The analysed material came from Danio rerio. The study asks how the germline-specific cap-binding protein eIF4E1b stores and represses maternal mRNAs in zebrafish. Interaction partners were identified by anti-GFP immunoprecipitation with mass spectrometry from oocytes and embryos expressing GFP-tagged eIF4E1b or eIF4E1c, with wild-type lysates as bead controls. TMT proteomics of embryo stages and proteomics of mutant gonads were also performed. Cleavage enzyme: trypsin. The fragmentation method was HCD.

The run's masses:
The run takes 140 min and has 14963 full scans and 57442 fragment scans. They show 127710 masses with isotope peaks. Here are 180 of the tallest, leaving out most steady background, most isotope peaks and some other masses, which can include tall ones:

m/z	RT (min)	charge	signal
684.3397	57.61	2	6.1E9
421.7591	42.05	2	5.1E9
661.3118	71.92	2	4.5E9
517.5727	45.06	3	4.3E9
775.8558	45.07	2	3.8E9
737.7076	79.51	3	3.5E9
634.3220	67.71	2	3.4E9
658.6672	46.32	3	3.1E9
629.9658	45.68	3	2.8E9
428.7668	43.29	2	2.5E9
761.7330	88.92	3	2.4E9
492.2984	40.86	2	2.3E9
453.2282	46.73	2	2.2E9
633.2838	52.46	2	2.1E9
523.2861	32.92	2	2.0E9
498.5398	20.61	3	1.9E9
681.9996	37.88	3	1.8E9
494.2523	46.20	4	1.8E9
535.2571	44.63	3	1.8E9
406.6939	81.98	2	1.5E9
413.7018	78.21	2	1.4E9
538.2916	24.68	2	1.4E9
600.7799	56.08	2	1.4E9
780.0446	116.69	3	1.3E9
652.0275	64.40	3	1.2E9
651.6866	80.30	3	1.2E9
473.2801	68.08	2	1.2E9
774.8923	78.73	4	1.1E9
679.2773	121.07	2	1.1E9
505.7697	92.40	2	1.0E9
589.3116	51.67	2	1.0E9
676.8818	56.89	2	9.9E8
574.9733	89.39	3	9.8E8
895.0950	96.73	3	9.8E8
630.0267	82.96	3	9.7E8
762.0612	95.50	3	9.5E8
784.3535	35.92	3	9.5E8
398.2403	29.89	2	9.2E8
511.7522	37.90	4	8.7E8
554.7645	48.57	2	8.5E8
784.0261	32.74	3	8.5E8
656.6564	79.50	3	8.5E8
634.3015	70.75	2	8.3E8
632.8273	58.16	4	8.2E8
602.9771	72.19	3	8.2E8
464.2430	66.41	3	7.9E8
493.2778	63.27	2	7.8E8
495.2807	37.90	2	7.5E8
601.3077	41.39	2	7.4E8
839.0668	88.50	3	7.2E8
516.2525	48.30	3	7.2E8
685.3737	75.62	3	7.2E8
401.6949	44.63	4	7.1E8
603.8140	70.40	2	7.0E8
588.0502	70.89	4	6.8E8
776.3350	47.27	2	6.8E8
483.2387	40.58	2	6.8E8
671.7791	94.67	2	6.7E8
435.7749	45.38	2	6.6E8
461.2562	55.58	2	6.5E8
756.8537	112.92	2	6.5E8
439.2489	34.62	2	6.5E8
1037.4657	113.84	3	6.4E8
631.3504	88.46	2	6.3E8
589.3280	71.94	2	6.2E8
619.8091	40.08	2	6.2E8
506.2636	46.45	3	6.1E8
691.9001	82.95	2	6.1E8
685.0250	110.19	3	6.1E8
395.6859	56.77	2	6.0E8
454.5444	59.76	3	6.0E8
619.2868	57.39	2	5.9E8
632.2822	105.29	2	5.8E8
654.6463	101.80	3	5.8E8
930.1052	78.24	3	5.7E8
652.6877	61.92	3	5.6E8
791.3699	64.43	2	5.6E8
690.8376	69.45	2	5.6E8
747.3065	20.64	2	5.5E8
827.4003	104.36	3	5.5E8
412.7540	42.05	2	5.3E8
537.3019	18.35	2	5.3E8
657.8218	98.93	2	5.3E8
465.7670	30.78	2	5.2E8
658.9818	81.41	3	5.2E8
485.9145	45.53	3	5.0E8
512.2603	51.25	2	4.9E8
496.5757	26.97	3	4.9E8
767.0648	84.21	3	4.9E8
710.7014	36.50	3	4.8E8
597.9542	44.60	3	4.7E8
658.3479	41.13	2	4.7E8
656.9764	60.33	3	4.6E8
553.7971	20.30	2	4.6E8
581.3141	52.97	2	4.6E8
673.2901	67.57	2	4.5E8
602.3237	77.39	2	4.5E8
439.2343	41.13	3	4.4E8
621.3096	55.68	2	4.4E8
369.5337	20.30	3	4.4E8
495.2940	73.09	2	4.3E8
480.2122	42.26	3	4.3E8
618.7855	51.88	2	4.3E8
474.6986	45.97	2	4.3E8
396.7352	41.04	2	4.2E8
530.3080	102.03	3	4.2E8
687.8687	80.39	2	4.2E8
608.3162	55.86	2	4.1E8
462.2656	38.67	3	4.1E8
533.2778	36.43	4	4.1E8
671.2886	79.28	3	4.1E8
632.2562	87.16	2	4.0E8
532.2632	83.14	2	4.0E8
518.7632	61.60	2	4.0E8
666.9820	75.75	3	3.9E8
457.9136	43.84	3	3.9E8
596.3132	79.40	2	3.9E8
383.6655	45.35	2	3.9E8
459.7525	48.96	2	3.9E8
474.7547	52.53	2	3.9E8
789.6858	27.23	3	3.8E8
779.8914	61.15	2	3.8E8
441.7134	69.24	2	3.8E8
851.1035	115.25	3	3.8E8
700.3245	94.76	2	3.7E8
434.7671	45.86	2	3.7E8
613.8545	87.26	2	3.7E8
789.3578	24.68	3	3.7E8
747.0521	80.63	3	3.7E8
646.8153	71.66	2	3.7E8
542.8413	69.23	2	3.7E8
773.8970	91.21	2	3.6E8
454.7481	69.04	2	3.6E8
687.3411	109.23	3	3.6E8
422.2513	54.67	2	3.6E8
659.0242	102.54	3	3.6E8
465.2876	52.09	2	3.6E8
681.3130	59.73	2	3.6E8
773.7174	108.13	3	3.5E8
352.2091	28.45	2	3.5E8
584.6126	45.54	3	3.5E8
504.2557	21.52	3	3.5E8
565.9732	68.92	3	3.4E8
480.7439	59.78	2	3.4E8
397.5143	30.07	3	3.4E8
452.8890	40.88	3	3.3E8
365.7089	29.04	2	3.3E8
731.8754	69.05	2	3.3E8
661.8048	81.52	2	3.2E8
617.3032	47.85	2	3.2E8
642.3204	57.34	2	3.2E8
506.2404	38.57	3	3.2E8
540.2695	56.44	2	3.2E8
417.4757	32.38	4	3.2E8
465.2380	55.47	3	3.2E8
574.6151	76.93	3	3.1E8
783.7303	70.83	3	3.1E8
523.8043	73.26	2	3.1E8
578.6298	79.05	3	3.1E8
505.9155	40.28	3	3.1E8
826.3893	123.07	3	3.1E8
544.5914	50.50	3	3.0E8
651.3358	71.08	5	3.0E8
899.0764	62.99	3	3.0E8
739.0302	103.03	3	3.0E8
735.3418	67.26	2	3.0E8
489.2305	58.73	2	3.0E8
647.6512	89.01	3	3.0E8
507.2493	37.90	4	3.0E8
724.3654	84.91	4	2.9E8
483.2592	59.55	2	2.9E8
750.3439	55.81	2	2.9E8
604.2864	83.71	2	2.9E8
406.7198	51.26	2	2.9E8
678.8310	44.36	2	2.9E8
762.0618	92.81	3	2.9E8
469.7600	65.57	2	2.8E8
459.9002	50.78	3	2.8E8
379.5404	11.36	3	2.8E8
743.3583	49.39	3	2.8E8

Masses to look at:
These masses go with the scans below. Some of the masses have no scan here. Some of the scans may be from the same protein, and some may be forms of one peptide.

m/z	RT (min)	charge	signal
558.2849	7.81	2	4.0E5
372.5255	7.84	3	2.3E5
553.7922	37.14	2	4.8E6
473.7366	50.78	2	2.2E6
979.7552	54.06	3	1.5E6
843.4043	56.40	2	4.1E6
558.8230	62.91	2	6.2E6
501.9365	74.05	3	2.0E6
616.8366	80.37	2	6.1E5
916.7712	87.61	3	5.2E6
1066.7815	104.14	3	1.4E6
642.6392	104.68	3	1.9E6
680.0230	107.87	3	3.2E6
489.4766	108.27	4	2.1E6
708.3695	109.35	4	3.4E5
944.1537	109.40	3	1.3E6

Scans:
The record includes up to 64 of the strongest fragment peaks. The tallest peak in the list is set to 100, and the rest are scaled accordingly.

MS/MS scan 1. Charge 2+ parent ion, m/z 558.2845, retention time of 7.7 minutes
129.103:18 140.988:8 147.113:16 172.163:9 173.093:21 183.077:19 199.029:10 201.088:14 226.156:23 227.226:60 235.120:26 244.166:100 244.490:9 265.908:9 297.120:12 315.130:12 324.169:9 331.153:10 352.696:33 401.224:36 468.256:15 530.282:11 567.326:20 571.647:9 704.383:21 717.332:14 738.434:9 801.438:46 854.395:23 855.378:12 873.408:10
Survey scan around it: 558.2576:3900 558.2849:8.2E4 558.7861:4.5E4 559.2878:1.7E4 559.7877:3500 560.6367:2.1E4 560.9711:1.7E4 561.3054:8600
Peptide matches: {"EANPHVSHPK": "high, 99%"}
Protein: Fragile X mental retardation syndrome-related protein 2 (fxr2, Q6NY99)
Fragment matches:
129.103 18 y1-H2O
140.988 8 ?
147.113 16 y1
172.163 9 ?
173.093 21 a2
183.077 19 b2-H2O
199.029 10 ?
201.088 14 b2
226.156 23 y2-H2O
227.226 60 ?
235.120 26 internal PH
244.166 100 y2
244.490 9 ?
265.908 9 ?
297.120 12 b3-H2O
315.130 12 b3
324.169 9 internal HVS
331.153 10 ?
352.696 33 y6++
401.224 36 y7++
468.256 15 y4
530.282 11 ?
567.326 20 y5
571.647 9 ?
704.383 21 y6
717.332 14 b7-H2O
738.434 9 ?
801.438 46 y7
854.395 23 b8-H2O
855.378 12 b8-NH3
873.408 10 ?

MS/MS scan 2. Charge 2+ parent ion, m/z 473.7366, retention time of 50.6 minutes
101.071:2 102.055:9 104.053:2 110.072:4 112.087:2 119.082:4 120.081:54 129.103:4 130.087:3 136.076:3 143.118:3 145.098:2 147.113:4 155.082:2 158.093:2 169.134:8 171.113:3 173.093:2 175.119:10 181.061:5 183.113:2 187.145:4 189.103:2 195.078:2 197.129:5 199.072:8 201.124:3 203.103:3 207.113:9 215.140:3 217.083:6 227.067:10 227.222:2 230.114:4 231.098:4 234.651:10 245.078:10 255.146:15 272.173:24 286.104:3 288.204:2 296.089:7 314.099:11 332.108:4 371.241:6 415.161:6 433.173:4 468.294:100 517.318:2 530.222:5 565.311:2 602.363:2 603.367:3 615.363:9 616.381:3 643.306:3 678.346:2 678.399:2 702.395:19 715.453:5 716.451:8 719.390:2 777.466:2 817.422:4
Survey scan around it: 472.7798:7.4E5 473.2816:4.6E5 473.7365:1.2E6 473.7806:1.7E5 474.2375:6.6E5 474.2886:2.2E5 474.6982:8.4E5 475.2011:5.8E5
Peptide matches: {"EDSFPVPR": "high, 99%"}
Protein: Fragile X mental retardation syndrome-related protein 2 (fxr2, Q6NY99)
Fragment matches:
101.071 2 ?
102.055 9 a1
104.053 2 ?
110.072 4 ?
112.087 2 Imm-R-NH3
119.082 4 ?
120.081 54 Imm-F
129.103 4 ?
130.087 3 ?
136.076 3 ?
143.118 3 ?
145.098 2 ?
147.113 4 ?
155.082 2 ?
158.093 2 y1-NH3
169.134 8 internal PV-CO
171.113 3 ?
173.093 2 ?
175.119 10 y1
181.061 5 ?
183.113 2 ?
187.145 4 ?
189.103 2 ?
195.078 2 ?
197.129 5 internal PV
199.072 8 ?
201.124 3 ?
203.103 3 ?
207.113 9 ?
215.140 3 ?
217.083 6 a2
227.067 10 b2-H2O
227.222 2 ?
230.114 4 ?
231.098 4 ?
234.651 10 y4++
245.078 10 b2
255.146 15 y2-NH3
272.173 24 y2
286.104 3 ?
288.204 2 ?
296.089 7 ?
314.099 11 b3-H2O
332.108 4 b3
371.241 6 y3
415.161 6 ?
433.173 4 ?
468.294 100 y4
517.318 2 ?
530.222 5 ?
565.311 2 ?
602.363 2 ?
603.367 3 ?
615.363 9 y5
616.381 3 ?
643.306 3 ?
678.346 2 ?
678.399 2 ?
702.395 19 y6
715.453 5 ?
716.451 8 ?
719.390 2 ?
777.466 2 ?
817.422 4 y7

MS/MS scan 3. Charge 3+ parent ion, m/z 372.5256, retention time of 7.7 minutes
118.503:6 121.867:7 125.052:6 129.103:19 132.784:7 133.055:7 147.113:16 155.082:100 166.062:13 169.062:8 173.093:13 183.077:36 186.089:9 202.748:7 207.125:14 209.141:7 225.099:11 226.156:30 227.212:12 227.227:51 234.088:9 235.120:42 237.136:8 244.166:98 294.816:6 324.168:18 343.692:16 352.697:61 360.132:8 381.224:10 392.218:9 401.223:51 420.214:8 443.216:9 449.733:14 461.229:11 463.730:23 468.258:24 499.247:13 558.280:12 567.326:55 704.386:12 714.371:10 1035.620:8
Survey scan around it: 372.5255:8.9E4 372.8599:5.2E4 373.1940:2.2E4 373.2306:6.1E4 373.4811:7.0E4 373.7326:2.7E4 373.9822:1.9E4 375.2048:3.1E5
The same neutral mass as scan 1, in a different charge state and at about the same time. Recurring here: scan 1's y1, y2, y4, y5, y6, y6++ and y7++.
Peptide matches: {"EANPHVSHPK": "high, 99%"}
Protein: Fragile X mental retardation syndrome-related protein 2 (fxr2, Q6NY99)
Fragment matches:
118.503 6 ?
121.867 7 ?
125.052 6 ?
129.103 19 y1-H2O
132.784 7 ?
133.055 7 ?
147.113 16 y1
155.082 100 ?
166.062 13 ?
169.062 8 ?
173.093 13 a2
183.077 36 b2-H2O
186.089 9 internal AN
202.748 7 ?
207.125 14 internal PH-CO
209.141 7 internal HV-CO
225.099 11 internal SH
226.156 30 y2-H2O
227.212 12 ?
227.227 51 ?
234.088 9 ?
235.120 42 internal PH
237.136 8 internal HV
244.166 98 y2
294.816 6 ?
324.168 18 internal HVS
343.692 16 y6-H2O++
352.697 61 y6++
360.132 8 ?
381.224 10 y3
392.218 9 y7-H2O++
401.223 51 y7++
420.214 8 ?
443.216 9 ?
449.733 14 y8-NH3++
461.229 11 internal HVSH
463.730 23 ?
468.258 24 y4
499.247 13 ?
558.280 12 internal PHVSH
567.326 55 y5
704.386 12 y6
714.371 10 ?
1035.620 8 ?

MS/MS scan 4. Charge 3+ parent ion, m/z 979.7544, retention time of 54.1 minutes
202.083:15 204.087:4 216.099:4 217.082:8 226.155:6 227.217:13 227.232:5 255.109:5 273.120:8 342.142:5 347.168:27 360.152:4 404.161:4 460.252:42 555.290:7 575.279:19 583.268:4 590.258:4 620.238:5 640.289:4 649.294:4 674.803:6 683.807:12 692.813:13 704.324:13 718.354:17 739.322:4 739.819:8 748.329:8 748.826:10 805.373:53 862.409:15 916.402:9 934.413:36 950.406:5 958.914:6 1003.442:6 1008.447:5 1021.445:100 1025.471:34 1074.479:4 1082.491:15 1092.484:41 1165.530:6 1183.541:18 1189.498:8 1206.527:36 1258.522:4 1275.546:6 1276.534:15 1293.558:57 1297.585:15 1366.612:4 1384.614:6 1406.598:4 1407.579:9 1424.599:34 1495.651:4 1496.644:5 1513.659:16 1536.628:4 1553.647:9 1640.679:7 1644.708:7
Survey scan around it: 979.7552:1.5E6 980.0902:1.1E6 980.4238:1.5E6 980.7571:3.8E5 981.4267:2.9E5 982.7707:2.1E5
Peptide matches: {"KPNNTYSGYGTNSEMSNASETEDLGDR": "high, 99%"}
Protein: Fragile X mental retardation syndrome-related protein 2 (fxr2, Q6NY99)
Fragment matches:
202.083 15 internal NS
204.087 4 ?
216.099 4 internal NT
217.082 8 internal SE
226.155 6 b2
227.217 13 ?
227.232 5 ?
255.109 5 ?
273.120 8 y2-NH3
342.142 5 ?
347.168 27 y3
360.152 4 internal GTNS
404.161 4 internal MSNA
460.252 42 y4
555.290 7 b5
575.279 19 y5
583.268 4 b11-H2O++
590.258 4 internal PNNTY
620.238 5 ?
640.289 4 b12-H2O++
649.294 4 b12++
674.803 6 ?
683.807 12 b13-H2O++
692.813 13 b13++
704.324 13 y6
718.354 17 b6
739.322 4 ?
739.819 8 ?
748.329 8 b14-H2O++
748.826 10 b14-NH3++
805.373 53 ?
862.409 15 b8
916.402 9 y8-H2O
934.413 36 y8
950.406 5 b18-NH3++
958.914 6 b18++
1003.442 6 y9-H2O
1008.447 5 b9-NH3
1021.445 100 y9
1025.471 34 b9
1074.479 4 y10-H2O
1082.491 15 b10
1092.484 41 y10
1165.530 6 b11-H2O
1183.541 18 b11
1189.498 8 y11-NH3
1206.527 36 y11
1258.522 4 ?
1275.546 6 y12-H2O
1276.534 15 y12-NH3
1293.558 57 y12
1297.585 15 b12
1366.612 4 b13-H2O
1384.614 6 b13
1406.598 4 y13-H2O
1407.579 9 y13-NH3
1424.599 34 y13
1495.651 4 b14-H2O
1496.644 5 b14-NH3
1513.659 16 b14
1536.628 4 y14-NH3
1553.647 9 y14
1640.679 7 y15
1644.708 7 b15

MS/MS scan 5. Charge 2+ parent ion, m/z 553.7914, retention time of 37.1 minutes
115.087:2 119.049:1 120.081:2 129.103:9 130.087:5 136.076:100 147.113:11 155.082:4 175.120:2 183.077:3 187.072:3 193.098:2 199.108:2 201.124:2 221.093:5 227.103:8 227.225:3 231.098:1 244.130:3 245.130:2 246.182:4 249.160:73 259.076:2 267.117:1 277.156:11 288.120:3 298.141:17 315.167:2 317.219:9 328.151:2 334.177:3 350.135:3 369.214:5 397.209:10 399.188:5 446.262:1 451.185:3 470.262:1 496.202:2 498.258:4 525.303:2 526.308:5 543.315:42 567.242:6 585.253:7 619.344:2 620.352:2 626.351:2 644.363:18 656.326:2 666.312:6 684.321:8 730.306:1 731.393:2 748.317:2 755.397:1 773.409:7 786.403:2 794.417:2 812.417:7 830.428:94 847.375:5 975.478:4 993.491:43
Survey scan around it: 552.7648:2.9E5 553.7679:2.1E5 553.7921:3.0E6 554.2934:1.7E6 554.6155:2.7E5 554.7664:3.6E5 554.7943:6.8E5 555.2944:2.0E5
Peptide matches: {"IYGETPEAVK": "high, 99%"}
Protein: Fragile X mental retardation syndrome-related protein 2 (fxr2, Q6NY99)
Fragment matches:
115.087 2 ?
119.049 1 ?
120.081 2 ?
129.103 9 y1-H2O
130.087 5 y1-NH3
136.076 100 Imm-Y
147.113 11 y1
155.082 4 ?
175.120 2 ?
183.077 3 ?
187.072 3 internal GE
193.098 2 internal YG-CO
199.108 2 internal TP
201.124 2 ?
221.093 5 internal YG
227.103 8 internal PE
227.225 3 ?
231.098 1 internal ET
244.130 3 ?
245.130 2 ?
246.182 4 y2
249.160 73 a2
259.076 2 ?
267.117 1 ?
277.156 11 b2
288.120 3 internal GET
298.141 17 internal PEA
315.167 2 ?
317.219 9 y3
328.151 2 internal ETP
334.177 3 b3
350.135 3 internal YGE
369.214 5 ?
397.209 10 internal PEAV
399.188 5 internal TPEA
446.262 1 y4
451.185 3 internal YGET
470.262 1 ?
496.202 2 ?
498.258 4 ?
525.303 2 y5-H2O
526.308 5 ?
543.315 42 y5
567.242 6 ?
585.253 7 ?
619.344 2 ?
620.352 2 ?
626.351 2 y6-H2O
644.363 18 y6
656.326 2 ?
666.312 6 ?
684.321 8 ?
730.306 1 ?
731.393 2 ?
748.317 2 ?
755.397 1 y7-H2O
773.409 7 y7
786.403 2 ?
794.417 2 ?
812.417 7 y8-H2O
830.428 94 y8
847.375 5 ?
975.478 4 y9-H2O
993.491 43 y9

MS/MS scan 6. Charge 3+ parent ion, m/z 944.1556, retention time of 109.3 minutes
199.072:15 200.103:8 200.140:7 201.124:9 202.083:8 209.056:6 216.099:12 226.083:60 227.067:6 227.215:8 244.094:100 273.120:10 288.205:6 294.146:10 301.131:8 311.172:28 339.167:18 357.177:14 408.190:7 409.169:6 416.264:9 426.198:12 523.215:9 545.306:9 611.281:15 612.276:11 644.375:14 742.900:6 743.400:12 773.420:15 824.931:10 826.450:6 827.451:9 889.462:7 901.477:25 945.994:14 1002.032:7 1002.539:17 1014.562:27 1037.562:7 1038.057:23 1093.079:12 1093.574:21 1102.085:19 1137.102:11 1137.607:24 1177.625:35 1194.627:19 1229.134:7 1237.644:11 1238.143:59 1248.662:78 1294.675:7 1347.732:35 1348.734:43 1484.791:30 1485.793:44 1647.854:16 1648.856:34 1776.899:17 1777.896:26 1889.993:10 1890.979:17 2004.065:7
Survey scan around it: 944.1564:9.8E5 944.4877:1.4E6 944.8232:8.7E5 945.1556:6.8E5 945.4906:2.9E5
Peptide matches: {"ENISNAQALLEYHVAYLQEVEQLR": "high, 99%"}
Protein: Fragile X mental retardation syndrome-related protein 2 (fxr2, Q6NY99)
Fragment matches:
199.072 15 ?
200.103 8 internal AQ
200.140 7 ?
201.124 9 internal IS
202.083 8 internal SN
209.056 6 ?
216.099 12 a2
226.083 60 b2-H2O
227.067 6 b2-NH3
227.215 8 ?
244.094 100 b2
273.120 10 internal SNA
288.205 6 y2
294.146 10 ?
301.131 8 internal YH
311.172 28 ?
339.167 18 b3-H2O
357.177 14 b3
408.190 7 ?
409.169 6 ?
416.264 9 y3
426.198 12 b4-H2O
523.215 9 ?
545.306 9 y4
611.281 15 b6-H2O
612.276 11 ?
644.375 14 y5
742.900 6 y12++
743.400 12 ?
773.420 15 y6
824.931 10 ?
826.450 6 ?
827.451 9 ?
889.462 7 ?
901.477 25 y7
945.994 14 ?
1002.032 7 y16++
1002.539 17 ?
1014.562 27 y8
1037.562 7 y17++
1038.057 23 ?
1093.079 12 y18-NH3++
1093.574 21 y18-NH3++ isotope
1102.085 19 ?
1137.102 11 y19++
1137.607 24 y19++ isotope
1177.625 35 y9
1194.627 19 ?
1229.134 7 y21-NH3++
1237.644 11 y21++
1238.143 59 ?
1248.662 78 y10
1294.675 7 ?
1347.732 35 y11
1348.734 43 y11 isotope
1484.791 30 y12
1485.793 44 y12 isotope
1647.854 16 y13
1648.856 34 ?
1776.899 17 y14
1777.896 26 y14 isotope
1889.993 10 y15
1890.979 17 ?
2004.065 7 ?

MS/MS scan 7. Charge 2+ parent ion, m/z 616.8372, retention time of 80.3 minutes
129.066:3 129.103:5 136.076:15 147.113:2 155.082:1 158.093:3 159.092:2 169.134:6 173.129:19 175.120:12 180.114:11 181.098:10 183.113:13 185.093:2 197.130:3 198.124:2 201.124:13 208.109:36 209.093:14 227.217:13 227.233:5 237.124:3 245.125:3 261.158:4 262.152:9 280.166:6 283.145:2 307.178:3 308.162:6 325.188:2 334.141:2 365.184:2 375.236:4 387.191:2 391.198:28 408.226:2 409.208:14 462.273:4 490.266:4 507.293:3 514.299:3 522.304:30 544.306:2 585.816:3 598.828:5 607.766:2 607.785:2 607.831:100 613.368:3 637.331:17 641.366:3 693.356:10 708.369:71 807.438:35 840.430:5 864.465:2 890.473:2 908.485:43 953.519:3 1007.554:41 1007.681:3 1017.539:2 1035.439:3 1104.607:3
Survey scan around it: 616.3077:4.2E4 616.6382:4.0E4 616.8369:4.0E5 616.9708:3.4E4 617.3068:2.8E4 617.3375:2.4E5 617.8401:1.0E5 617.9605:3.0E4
Peptide matches: {"QPVTVADFISR": "high, 99%"}
Protein: Fragile X mental retardation syndrome-related protein 2 (fxr2, Q6NY99)
Fragment matches:
129.066 3 ?
129.103 5 ?
136.076 15 ?
147.113 2 ?
155.082 1 ?
158.093 3 y1-NH3
159.092 2 ?
169.134 6 internal PV-CO
173.129 19 internal VT-CO
175.120 12 y1
180.114 11 ?
181.098 10 ?
183.113 13 internal VT-H2O
185.093 2 ?
197.130 3 internal PV
198.124 2 a2
201.124 13 internal VT
208.109 36 b2-H2O
209.093 14 b2-NH3
227.217 13 ?
227.233 5 ?
237.124 3 ?
245.125 3 y2-NH3
261.158 4 ?
262.152 9 y2
280.166 6 ?
283.145 2 ?
307.178 3 b3-H2O
308.162 6 b3-NH3
325.188 2 b3
334.141 2 internal ADF
365.184 2 ?
375.236 4 y3
387.191 2 internal TVAD
391.198 28 ?
408.226 2 b4-H2O
409.208 14 b4-NH3
462.273 4 ?
490.266 4 ?
507.293 3 b5-H2O
514.299 3 ?
522.304 30 y4
544.306 2 ?
585.816 3 ?
598.828 5 ?
607.766 2 ?
607.785 2 ?
607.831 100 p-H2O++
613.368 3 ?
637.331 17 y5
641.366 3 ?
693.356 10 b7-H2O
708.369 71 y6
807.438 35 y7
840.430 5 b8-H2O
864.465 2 ?
890.473 2 y8-H2O
908.485 43 y8
953.519 3 b9-H2O
1007.554 41 y9
1007.681 3 ?
1017.539 2 ?
1035.439 3 ?
1104.607 3 y10

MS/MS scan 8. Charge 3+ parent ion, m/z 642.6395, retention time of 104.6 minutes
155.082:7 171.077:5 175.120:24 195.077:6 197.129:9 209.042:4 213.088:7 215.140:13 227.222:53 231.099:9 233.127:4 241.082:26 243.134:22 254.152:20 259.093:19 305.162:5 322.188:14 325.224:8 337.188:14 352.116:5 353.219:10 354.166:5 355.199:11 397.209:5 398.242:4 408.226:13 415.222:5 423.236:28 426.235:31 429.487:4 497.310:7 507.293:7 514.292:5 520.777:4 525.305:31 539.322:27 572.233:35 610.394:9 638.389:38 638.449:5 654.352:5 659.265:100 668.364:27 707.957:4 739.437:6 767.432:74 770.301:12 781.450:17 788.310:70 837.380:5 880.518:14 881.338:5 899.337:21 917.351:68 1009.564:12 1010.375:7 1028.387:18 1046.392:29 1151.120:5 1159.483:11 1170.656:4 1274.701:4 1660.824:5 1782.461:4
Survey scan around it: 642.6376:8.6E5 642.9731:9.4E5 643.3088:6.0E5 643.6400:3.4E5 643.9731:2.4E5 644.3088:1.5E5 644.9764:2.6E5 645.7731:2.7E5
Peptide matches: {"VPGVTAIELEEESC[+45.9877]TFR": "fairly high, 90%"}
Protein: Fragile X mental retardation syndrome-related protein 2 (fxr2, Q6NY99)
Fragment matches:
155.082 7 internal PG
171.077 5 ?
175.120 24 y1
195.077 6 ?
197.129 9 b2
209.042 4 ?
213.088 7 ?
215.140 13 internal IE-CO
227.222 53 ?
231.099 9 internal EE-CO
233.127 4 ?
241.082 26 internal EE-H2O
243.134 22 internal IE
254.152 20 b3
259.093 19 internal EE
305.162 5 y2-NH3
322.188 14 y2
325.224 8 a4
337.188 14 ?
352.116 5 ?
353.219 10 b4
354.166 5 ?
355.199 11 internal PGVT
397.209 5 ?
398.242 4 ?
408.226 13 ?
415.222 5 internal TAIE
423.236 28 y3
426.235 31 internal PGVTA
429.487 4 ?
497.310 7 a6
507.293 7 b6-H2O
514.292 5 ?
520.777 4 ?
525.305 31 b6
539.322 27 internal PGVTAI
572.233 35 y4
610.394 9 a7
638.389 38 b7
638.449 5 ?
654.352 5 ?
659.265 100 y5
668.364 27 ?
707.957 4 ?
739.437 6 a8
767.432 74 b8
770.301 12 y6-H2O
781.450 17 ?
788.310 70 y6
837.380 5 ?
880.518 14 b9
881.338 5 ?
899.337 21 y7-H2O
917.351 68 y7
1009.564 12 b10
1010.375 7 ?
1028.387 18 y8-H2O
1046.392 29 y8
1151.120 5 ?
1159.483 11 y9
1170.656 4 ?
1274.701 4 ?
1660.824 5 ?
1782.461 4 ?

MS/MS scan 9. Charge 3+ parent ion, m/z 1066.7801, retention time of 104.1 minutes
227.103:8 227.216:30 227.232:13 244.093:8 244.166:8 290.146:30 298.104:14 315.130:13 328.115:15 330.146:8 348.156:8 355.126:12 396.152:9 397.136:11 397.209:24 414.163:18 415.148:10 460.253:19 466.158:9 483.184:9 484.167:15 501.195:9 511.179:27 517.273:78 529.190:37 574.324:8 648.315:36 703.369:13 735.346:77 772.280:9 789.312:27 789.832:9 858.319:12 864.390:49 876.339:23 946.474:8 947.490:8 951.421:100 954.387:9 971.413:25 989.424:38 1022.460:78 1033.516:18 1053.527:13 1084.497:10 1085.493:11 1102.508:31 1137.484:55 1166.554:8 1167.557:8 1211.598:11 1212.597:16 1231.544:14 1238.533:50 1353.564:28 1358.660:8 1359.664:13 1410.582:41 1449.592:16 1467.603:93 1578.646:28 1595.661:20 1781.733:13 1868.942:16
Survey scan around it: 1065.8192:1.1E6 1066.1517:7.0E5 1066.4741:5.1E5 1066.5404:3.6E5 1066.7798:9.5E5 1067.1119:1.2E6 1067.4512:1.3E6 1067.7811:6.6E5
Peptide matches: {"DPDSNPYSLLEGEGEQGGDTDASESMGGIDR": "high, 99%"}
Protein: Fragile X mental retardation syndrome-related protein 2 (fxr2, Q6NY99)
Fragment matches:
227.103 8 ?
227.216 30 ?
227.232 13 ?
244.093 8 internal GEG
244.166 8 ?
290.146 30 y2
298.104 14 ?
315.130 13 internal GEQ
328.115 15 b3
330.146 8 internal PYS-H2O
348.156 8 internal PYS
355.126 12 ?
396.152 9 ?
397.136 11 b4-H2O
397.209 24 ?
414.163 18 internal PDSN
415.148 10 b4
460.253 19 y4
466.158 9 ?
483.184 9 ?
484.167 15 ?
501.195 9 a5
511.179 27 b5-H2O
517.273 78 y5
529.190 37 b5
574.324 8 internal PYSLL
648.315 36 y6
703.369 13 internal PYSLLE
735.346 77 y7
772.280 9 b7-NH3
789.312 27 b7
789.832 9 ?
858.319 12 ?
864.390 49 y8
876.339 23 b8
946.474 8 ?
947.490 8 ?
951.421 100 y9
954.387 9 ?
971.413 25 b9-H2O
989.424 38 b9
1022.460 78 y10
1033.516 18 ?
1053.527 13 ?
1084.497 10 b10-H2O
1085.493 11 b10-H2O isotope
1102.508 31 b10
1137.484 55 y11
1166.554 8 ?
1167.557 8 ?
1211.598 11 ?
1212.597 16 ?
1231.544 14 b11
1238.533 50 y12
1353.564 28 y13
1358.660 8 ?
1359.664 13 ?
1410.582 41 y14
1449.592 16 y15-H2O
1467.603 93 y15
1578.646 28 y16-NH3
1595.661 20 y16
1781.733 13 y18
1868.942 16 ?

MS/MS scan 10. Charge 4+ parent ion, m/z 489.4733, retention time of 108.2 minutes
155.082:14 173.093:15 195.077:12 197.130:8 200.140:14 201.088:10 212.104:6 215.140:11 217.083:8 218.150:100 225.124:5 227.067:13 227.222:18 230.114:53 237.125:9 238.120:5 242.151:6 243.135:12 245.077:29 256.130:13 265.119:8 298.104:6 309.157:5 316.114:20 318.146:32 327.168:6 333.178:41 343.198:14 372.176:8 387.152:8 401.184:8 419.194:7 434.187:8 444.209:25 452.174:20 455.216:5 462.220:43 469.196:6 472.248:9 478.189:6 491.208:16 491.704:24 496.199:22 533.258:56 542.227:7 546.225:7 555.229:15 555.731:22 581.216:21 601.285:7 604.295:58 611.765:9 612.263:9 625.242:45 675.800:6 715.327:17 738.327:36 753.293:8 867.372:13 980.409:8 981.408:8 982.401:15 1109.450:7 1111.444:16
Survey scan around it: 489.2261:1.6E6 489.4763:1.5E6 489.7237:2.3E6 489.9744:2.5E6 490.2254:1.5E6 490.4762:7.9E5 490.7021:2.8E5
Peptide matches: not identified

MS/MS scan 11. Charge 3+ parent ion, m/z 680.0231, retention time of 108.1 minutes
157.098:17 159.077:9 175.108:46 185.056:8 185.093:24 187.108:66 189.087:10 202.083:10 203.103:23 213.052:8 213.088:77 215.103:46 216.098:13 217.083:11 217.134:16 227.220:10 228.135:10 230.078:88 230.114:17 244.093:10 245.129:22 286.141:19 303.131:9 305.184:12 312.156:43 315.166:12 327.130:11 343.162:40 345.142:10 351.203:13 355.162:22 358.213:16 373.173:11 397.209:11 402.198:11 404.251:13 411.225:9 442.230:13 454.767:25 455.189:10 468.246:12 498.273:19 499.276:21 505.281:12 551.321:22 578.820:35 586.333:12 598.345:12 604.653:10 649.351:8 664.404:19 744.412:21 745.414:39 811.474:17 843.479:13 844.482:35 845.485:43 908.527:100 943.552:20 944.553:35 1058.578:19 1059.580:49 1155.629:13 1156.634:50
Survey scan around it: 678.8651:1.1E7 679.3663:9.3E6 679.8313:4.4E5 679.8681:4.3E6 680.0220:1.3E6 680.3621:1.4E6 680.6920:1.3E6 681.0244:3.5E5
Peptide matches: {"DNIVSSQEGTVPFIFVGTK": "high, 99%"}
Protein: Fragile X mental retardation syndrome-related protein 2 (fxr2, Q6NY99)
Fragment matches:
157.098 17 ?
159.077 9 ?
175.108 46 ?
185.056 8 ?
185.093 24 ?
187.108 66 ?
189.087 10 ?
202.083 10 a2
203.103 23 ?
213.052 8 b2-NH3
213.088 77 ?
215.103 46 ?
216.098 13 ?
217.083 11 ?
217.134 16 ?
227.220 10 ?
228.135 10 ?
230.078 88 b2
230.114 17 ?
244.093 10 ?
245.129 22 ?
286.141 19 ?
303.131 9 internal SSQ
305.184 12 y3
312.156 43 ?
315.166 12 a3
327.130 11 internal SQE-H2O
343.162 40 b3
345.142 10 internal SQE
351.203 13 ?
355.162 22 ?
358.213 16 internal PFI
373.173 11 ?
397.209 11 ?
402.198 11 internal VSSQ
404.251 13 y4
411.225 9 ?
442.230 13 b4
454.767 25 y8++
455.189 10 ?
468.246 12 ?
498.273 19 ?
499.276 21 ?
505.281 12 internal PFIF
551.321 22 y5
578.820 35 ?
586.333 12 ?
598.345 12 ?
604.653 10 ?
649.351 8 ?
664.404 19 y6
744.412 21 ?
745.414 39 ?
811.474 17 y7
843.479 13 ?
844.482 35 ?
845.485 43 ?
908.527 100 y8
943.552 20 ?
944.553 35 ?
1058.578 19 ?
1059.580 49 ?
1155.629 13 ?
1156.634 50 ?
Another precursor seems to contribute: TTPDVVFVFGFK, 2+, precursor 678.87. Ions: b2 203.103, y3 351.203, y4 498.273, y6 744.412, y7 843.479

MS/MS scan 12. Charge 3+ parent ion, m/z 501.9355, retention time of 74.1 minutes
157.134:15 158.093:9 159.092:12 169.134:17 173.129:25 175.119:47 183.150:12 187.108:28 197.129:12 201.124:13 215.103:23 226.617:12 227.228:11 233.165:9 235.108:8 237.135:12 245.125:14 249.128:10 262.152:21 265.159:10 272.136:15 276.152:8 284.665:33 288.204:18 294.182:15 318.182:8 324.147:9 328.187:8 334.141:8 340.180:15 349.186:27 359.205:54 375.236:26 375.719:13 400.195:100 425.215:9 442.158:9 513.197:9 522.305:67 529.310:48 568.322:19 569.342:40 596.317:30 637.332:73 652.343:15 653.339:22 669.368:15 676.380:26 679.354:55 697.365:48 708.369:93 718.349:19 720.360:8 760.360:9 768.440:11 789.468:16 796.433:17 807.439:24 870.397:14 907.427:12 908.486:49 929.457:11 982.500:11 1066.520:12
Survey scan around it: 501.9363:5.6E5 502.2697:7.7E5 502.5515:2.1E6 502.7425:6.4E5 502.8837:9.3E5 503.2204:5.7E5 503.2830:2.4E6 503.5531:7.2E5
Against scan 7, the neutral mass is about 271.12 Da heavier. Recurring here: that scan's y1, y2, y3, y4, y5, y6, y7 and y8. Shifted by that mass: scan 7's b3 to 596.317 (b5 here).
Peptide matches: {"DRQPVTVADFISR": "high, 99%"}
Protein: Fragile X mental retardation syndrome-related protein 2 (fxr2, Q6NY99)
Fragment matches:
157.134 15 ?
158.093 9 y1-NH3
159.092 12 ?
169.134 17 internal PV-CO
173.129 25 internal VT-CO
175.119 47 y1
183.150 12 ?
187.108 28 ?
197.129 12 internal PV
201.124 13 internal VT
215.103 23 ?
226.617 12 ?
227.228 11 ?
233.165 9 ?
235.108 8 ?
237.135 12 ?
245.125 14 y2-NH3
249.128 10 b4++
262.152 21 y2
265.159 10 ?
272.136 15 b2
276.152 8 ?
284.665 33 ?
288.204 18 ?
294.182 15 ?
318.182 8 ?
324.147 9 ?
328.187 8 ?
334.141 8 internal ADF
340.180 15 b6-H2O++
349.186 27 b6++
359.205 54 ?
375.236 26 y3
375.719 13 ?
400.195 100 b3
425.215 9 ?
442.158 9 ?
513.197 9 ?
522.305 67 y4
529.310 48 ?
568.322 19 a5
569.342 40 ?
596.317 30 b5
637.332 73 y5
652.343 15 ?
653.339 22 ?
669.368 15 a6
676.380 26 ?
679.354 55 b6-H2O
697.365 48 b6
708.369 93 y6
718.349 19 ?
720.360 8 ?
760.360 9 ?
768.440 11 a7
789.468 16 ?
796.433 17 b7
807.439 24 y7
870.397 14 ?
907.427 12 ?
908.486 49 y8
929.457 11 ?
982.500 11 b9
1066.520 12 ?

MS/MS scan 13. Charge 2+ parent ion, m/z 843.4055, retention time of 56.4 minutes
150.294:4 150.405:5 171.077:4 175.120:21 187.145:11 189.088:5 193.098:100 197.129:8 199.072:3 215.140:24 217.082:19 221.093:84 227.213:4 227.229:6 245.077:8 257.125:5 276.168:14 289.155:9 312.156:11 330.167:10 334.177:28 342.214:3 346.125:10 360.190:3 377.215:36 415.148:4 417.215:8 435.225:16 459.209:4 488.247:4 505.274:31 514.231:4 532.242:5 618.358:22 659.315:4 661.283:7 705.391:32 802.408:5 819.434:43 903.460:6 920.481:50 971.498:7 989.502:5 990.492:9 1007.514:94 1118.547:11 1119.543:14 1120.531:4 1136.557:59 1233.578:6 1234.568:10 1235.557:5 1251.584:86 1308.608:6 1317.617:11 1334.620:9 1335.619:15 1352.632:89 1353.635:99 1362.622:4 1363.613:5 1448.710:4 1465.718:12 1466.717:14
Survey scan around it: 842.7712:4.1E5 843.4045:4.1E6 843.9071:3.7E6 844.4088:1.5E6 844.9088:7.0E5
Peptide matches: {"GYLTDESTNSLQTTR": "high, 99%"}
Protein: Fragile X mental retardation syndrome-related protein 2 (fxr2, Q6NY99)
Fragment matches:
150.294 4 ?
150.405 5 ?
171.077 4 internal ST-H2O
175.120 21 y1
187.145 11 internal LT-CO
189.088 5 internal ST
193.098 100 a2
197.129 8 internal LT-H2O
199.072 3 internal TD-H2O
215.140 24 internal LT
217.082 19 internal TD
221.093 84 b2
227.213 4 ?
227.229 6 ?
245.077 8 internal DE
257.125 5 ?
276.168 14 y2
289.155 9 ?
312.156 11 internal LTD-H2O
330.167 10 internal LTD
334.177 28 b3
342.214 3 ?
346.125 10 internal TDE
360.190 3 y3-NH3
377.215 36 y3
415.148 4 ?
417.215 8 b4-H2O
435.225 16 b4
459.209 4 internal LTDE
488.247 4 y4-NH3
505.274 31 y4
514.231 4 ?
532.242 5 b5-H2O
618.358 22 y5
659.315 4 ?
661.283 7 b6-H2O
705.391 32 y6
802.408 5 y7-NH3
819.434 43 y7
903.460 6 y8-NH3
920.481 50 y8
971.498 7 ?
989.502 5 y9-H2O
990.492 9 y9-NH3
1007.514 94 y9
1118.547 11 y10-H2O
1119.543 14 y10-H2O isotope
1120.531 4 ?
1136.557 59 y10
1233.578 6 y11-H2O
1234.568 10 y11-NH3
1235.557 5 ?
1251.584 86 y11
1308.608 6 ?
1317.617 11 ?
1334.620 9 y12-H2O
1335.619 15 y12-H2O isotope
1352.632 89 y12
1353.635 99 y12 isotope
1362.622 4 ?
1363.613 5 ?
1448.710 4 ?
1465.718 12 y13
1466.717 14 y13 isotope

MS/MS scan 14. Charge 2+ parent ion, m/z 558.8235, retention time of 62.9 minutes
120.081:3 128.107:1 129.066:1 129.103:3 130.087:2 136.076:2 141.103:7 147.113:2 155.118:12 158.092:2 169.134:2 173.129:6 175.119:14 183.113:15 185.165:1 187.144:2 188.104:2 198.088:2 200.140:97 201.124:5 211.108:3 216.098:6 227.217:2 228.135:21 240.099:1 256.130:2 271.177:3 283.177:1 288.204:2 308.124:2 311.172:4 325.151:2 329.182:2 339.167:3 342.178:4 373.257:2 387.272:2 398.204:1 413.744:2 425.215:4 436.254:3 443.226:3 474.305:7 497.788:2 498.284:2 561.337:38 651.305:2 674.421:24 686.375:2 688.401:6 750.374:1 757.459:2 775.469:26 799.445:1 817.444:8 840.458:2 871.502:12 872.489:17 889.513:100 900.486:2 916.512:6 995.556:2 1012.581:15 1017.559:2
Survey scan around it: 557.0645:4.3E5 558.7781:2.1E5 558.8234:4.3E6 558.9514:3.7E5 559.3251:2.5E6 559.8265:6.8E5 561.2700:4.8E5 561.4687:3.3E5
Peptide matches: {"NINTISSVLR": "high, 99%"}
Protein: Fragile X mental retardation syndrome-related protein 2 (fxr2, Q6NY99)
Fragment matches:
120.081 3 ?
128.107 1 ?
129.066 1 ?
129.103 3 ?
130.087 2 ?
136.076 2 ?
141.103 7 ?
147.113 2 ?
155.118 12 ?
158.092 2 y1-NH3
169.134 2 ?
173.129 6 internal IS-CO
175.119 14 y1
183.113 15 internal IS-H2O
185.165 1 ?
187.144 2 ?
188.104 2 internal NT-CO
198.088 2 internal NT-H2O
200.140 97 a2
201.124 5 internal IS
211.108 3 b2-NH3
216.098 6 internal NT
227.217 2 ?
228.135 21 b2
240.099 1 ?
256.130 2 ?
271.177 3 y2-NH3
283.177 1 ?
288.204 2 y2
308.124 2 ?
311.172 4 internal INT-H2O
325.151 2 b3-NH3
329.182 2 internal INT
339.167 3 ?
342.178 4 b3
373.257 2 ?
387.272 2 y3
398.204 1 ?
413.744 2 ?
425.215 4 b4-H2O
436.254 3 y8-H2O++
443.226 3 b4
474.305 7 y4
497.788 2 ?
498.284 2 ?
561.337 38 y5
651.305 2 ?
674.421 24 y6
686.375 2 ?
688.401 6 ?
750.374 1 ?
757.459 2 y7-H2O
775.469 26 y7
799.445 1 ?
817.444 8 ?
840.458 2 ?
871.502 12 y8-H2O
872.489 17 y8-NH3
889.513 100 y8
900.486 2 ?
916.512 6 ?
995.556 2 ?
1012.581 15 ?
1017.559 2 ?

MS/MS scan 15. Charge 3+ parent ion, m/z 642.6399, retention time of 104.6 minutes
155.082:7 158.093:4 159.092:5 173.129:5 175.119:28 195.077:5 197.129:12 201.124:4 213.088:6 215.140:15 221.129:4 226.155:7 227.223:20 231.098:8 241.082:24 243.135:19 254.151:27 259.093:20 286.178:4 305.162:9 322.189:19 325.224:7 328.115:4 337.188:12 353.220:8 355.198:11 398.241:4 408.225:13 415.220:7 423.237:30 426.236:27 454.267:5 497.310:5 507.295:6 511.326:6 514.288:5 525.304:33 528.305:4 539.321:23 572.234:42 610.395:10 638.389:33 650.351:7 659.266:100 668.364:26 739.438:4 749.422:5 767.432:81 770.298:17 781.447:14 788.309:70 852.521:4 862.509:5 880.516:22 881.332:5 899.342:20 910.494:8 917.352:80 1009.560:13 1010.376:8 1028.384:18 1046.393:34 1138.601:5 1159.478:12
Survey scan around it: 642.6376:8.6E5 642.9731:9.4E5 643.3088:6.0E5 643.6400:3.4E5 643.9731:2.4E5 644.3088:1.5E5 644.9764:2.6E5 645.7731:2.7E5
Same precursor as scan 8 and at about the same time. Recurring here: scan 8's y2, y3, y4, y5, y6, y7, y8 and y9.
Peptide matches: {"VPGVTAIELEEESC[+45.9877]TFR": "fairly high, 90%"}
Protein: Fragile X mental retardation syndrome-related protein 2 (fxr2, Q6NY99)
Fragment matches:
155.082 7 internal PG
158.093 4 y1-NH3
159.092 5 ?
173.129 5 internal VT-CO
175.119 28 y1
195.077 5 ?
197.129 12 b2
201.124 4 internal VT
213.088 6 ?
215.140 15 internal IE-CO
221.129 4 ?
226.155 7 a3
227.223 20 ?
231.098 8 internal EE-CO
241.082 24 internal EE-H2O
243.135 19 internal IE
254.151 27 b3
259.093 20 internal EE
286.178 4 internal TAI
305.162 9 y2-NH3
322.189 19 y2
325.224 7 a4
328.115 4 ?
337.188 12 ?
353.220 8 b4
355.198 11 internal PGVT
398.241 4 ?
408.225 13 ?
415.220 7 internal TAIE
423.237 30 y3
426.236 27 internal PGVTA
454.267 5 b5
497.310 5 a6
507.295 6 b6-H2O
511.326 6 ?
514.288 5 ?
525.304 33 b6
528.305 4 ?
539.321 23 internal PGVTAI
572.234 42 y4
610.395 10 a7
638.389 33 b7
650.351 7 ?
659.266 100 y5
668.364 26 ?
739.438 4 a8
749.422 5 b8-H2O
767.432 81 b8
770.298 17 y6-H2O
781.447 14 ?
788.309 70 y6
852.521 4 a9
862.509 5 b9-H2O
880.516 22 b9
881.332 5 ?
899.342 20 y7-H2O
910.494 8 ?
917.352 80 y7
1009.560 13 b10
1010.376 8 ?
1028.384 18 y8-H2O
1046.393 34 y8
1138.601 5 b11
1159.478 12 y9

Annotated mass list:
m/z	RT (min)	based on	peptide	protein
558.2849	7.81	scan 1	EANPHVSHPK	fxr2
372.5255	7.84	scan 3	EANPHVSHPK	fxr2
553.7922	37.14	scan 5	IYGETPEAVK	fxr2
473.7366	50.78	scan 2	EDSFPVPR	fxr2
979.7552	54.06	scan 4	KPNNTYSGYGTNSEMSNASETEDLGDR	fxr2
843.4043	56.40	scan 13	GYLTDESTNSLQTTR	fxr2
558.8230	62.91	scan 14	NINTISSVLR	fxr2
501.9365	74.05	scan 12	DRQPVTVADFISR	fxr2
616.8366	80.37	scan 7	QPVTVADFISR	fxr2
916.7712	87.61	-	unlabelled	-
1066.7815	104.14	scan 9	DPDSNPYSLLEGEGEQGGDTDASESMGGIDR	fxr2
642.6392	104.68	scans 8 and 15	VPGVTAIELEEESC[+45.9877]TFR	fxr2
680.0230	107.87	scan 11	DNIVSSQEGTVPFIFVGTK	fxr2
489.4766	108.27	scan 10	unlabelled	-
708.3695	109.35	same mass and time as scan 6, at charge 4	ENISNAQALLEYHVAYLQEVEQLR	fxr2
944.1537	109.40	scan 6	ENISNAQALLEYHVAYLQEVEQLR	fxr2

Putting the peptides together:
- Scans 1, 2, 3, 4, 5, 6, 7, 8, 9, 11, 12, 13, 14 and 15: 12 peptides of Fragile X mental retardation syndrome-related protein 2 (fxr2, Q6NY99). These scans cover residues 247-273, 283-290, 339-381, 416-430, 440-466, 502-542, 606-618 and 631-640 of its 676 residues.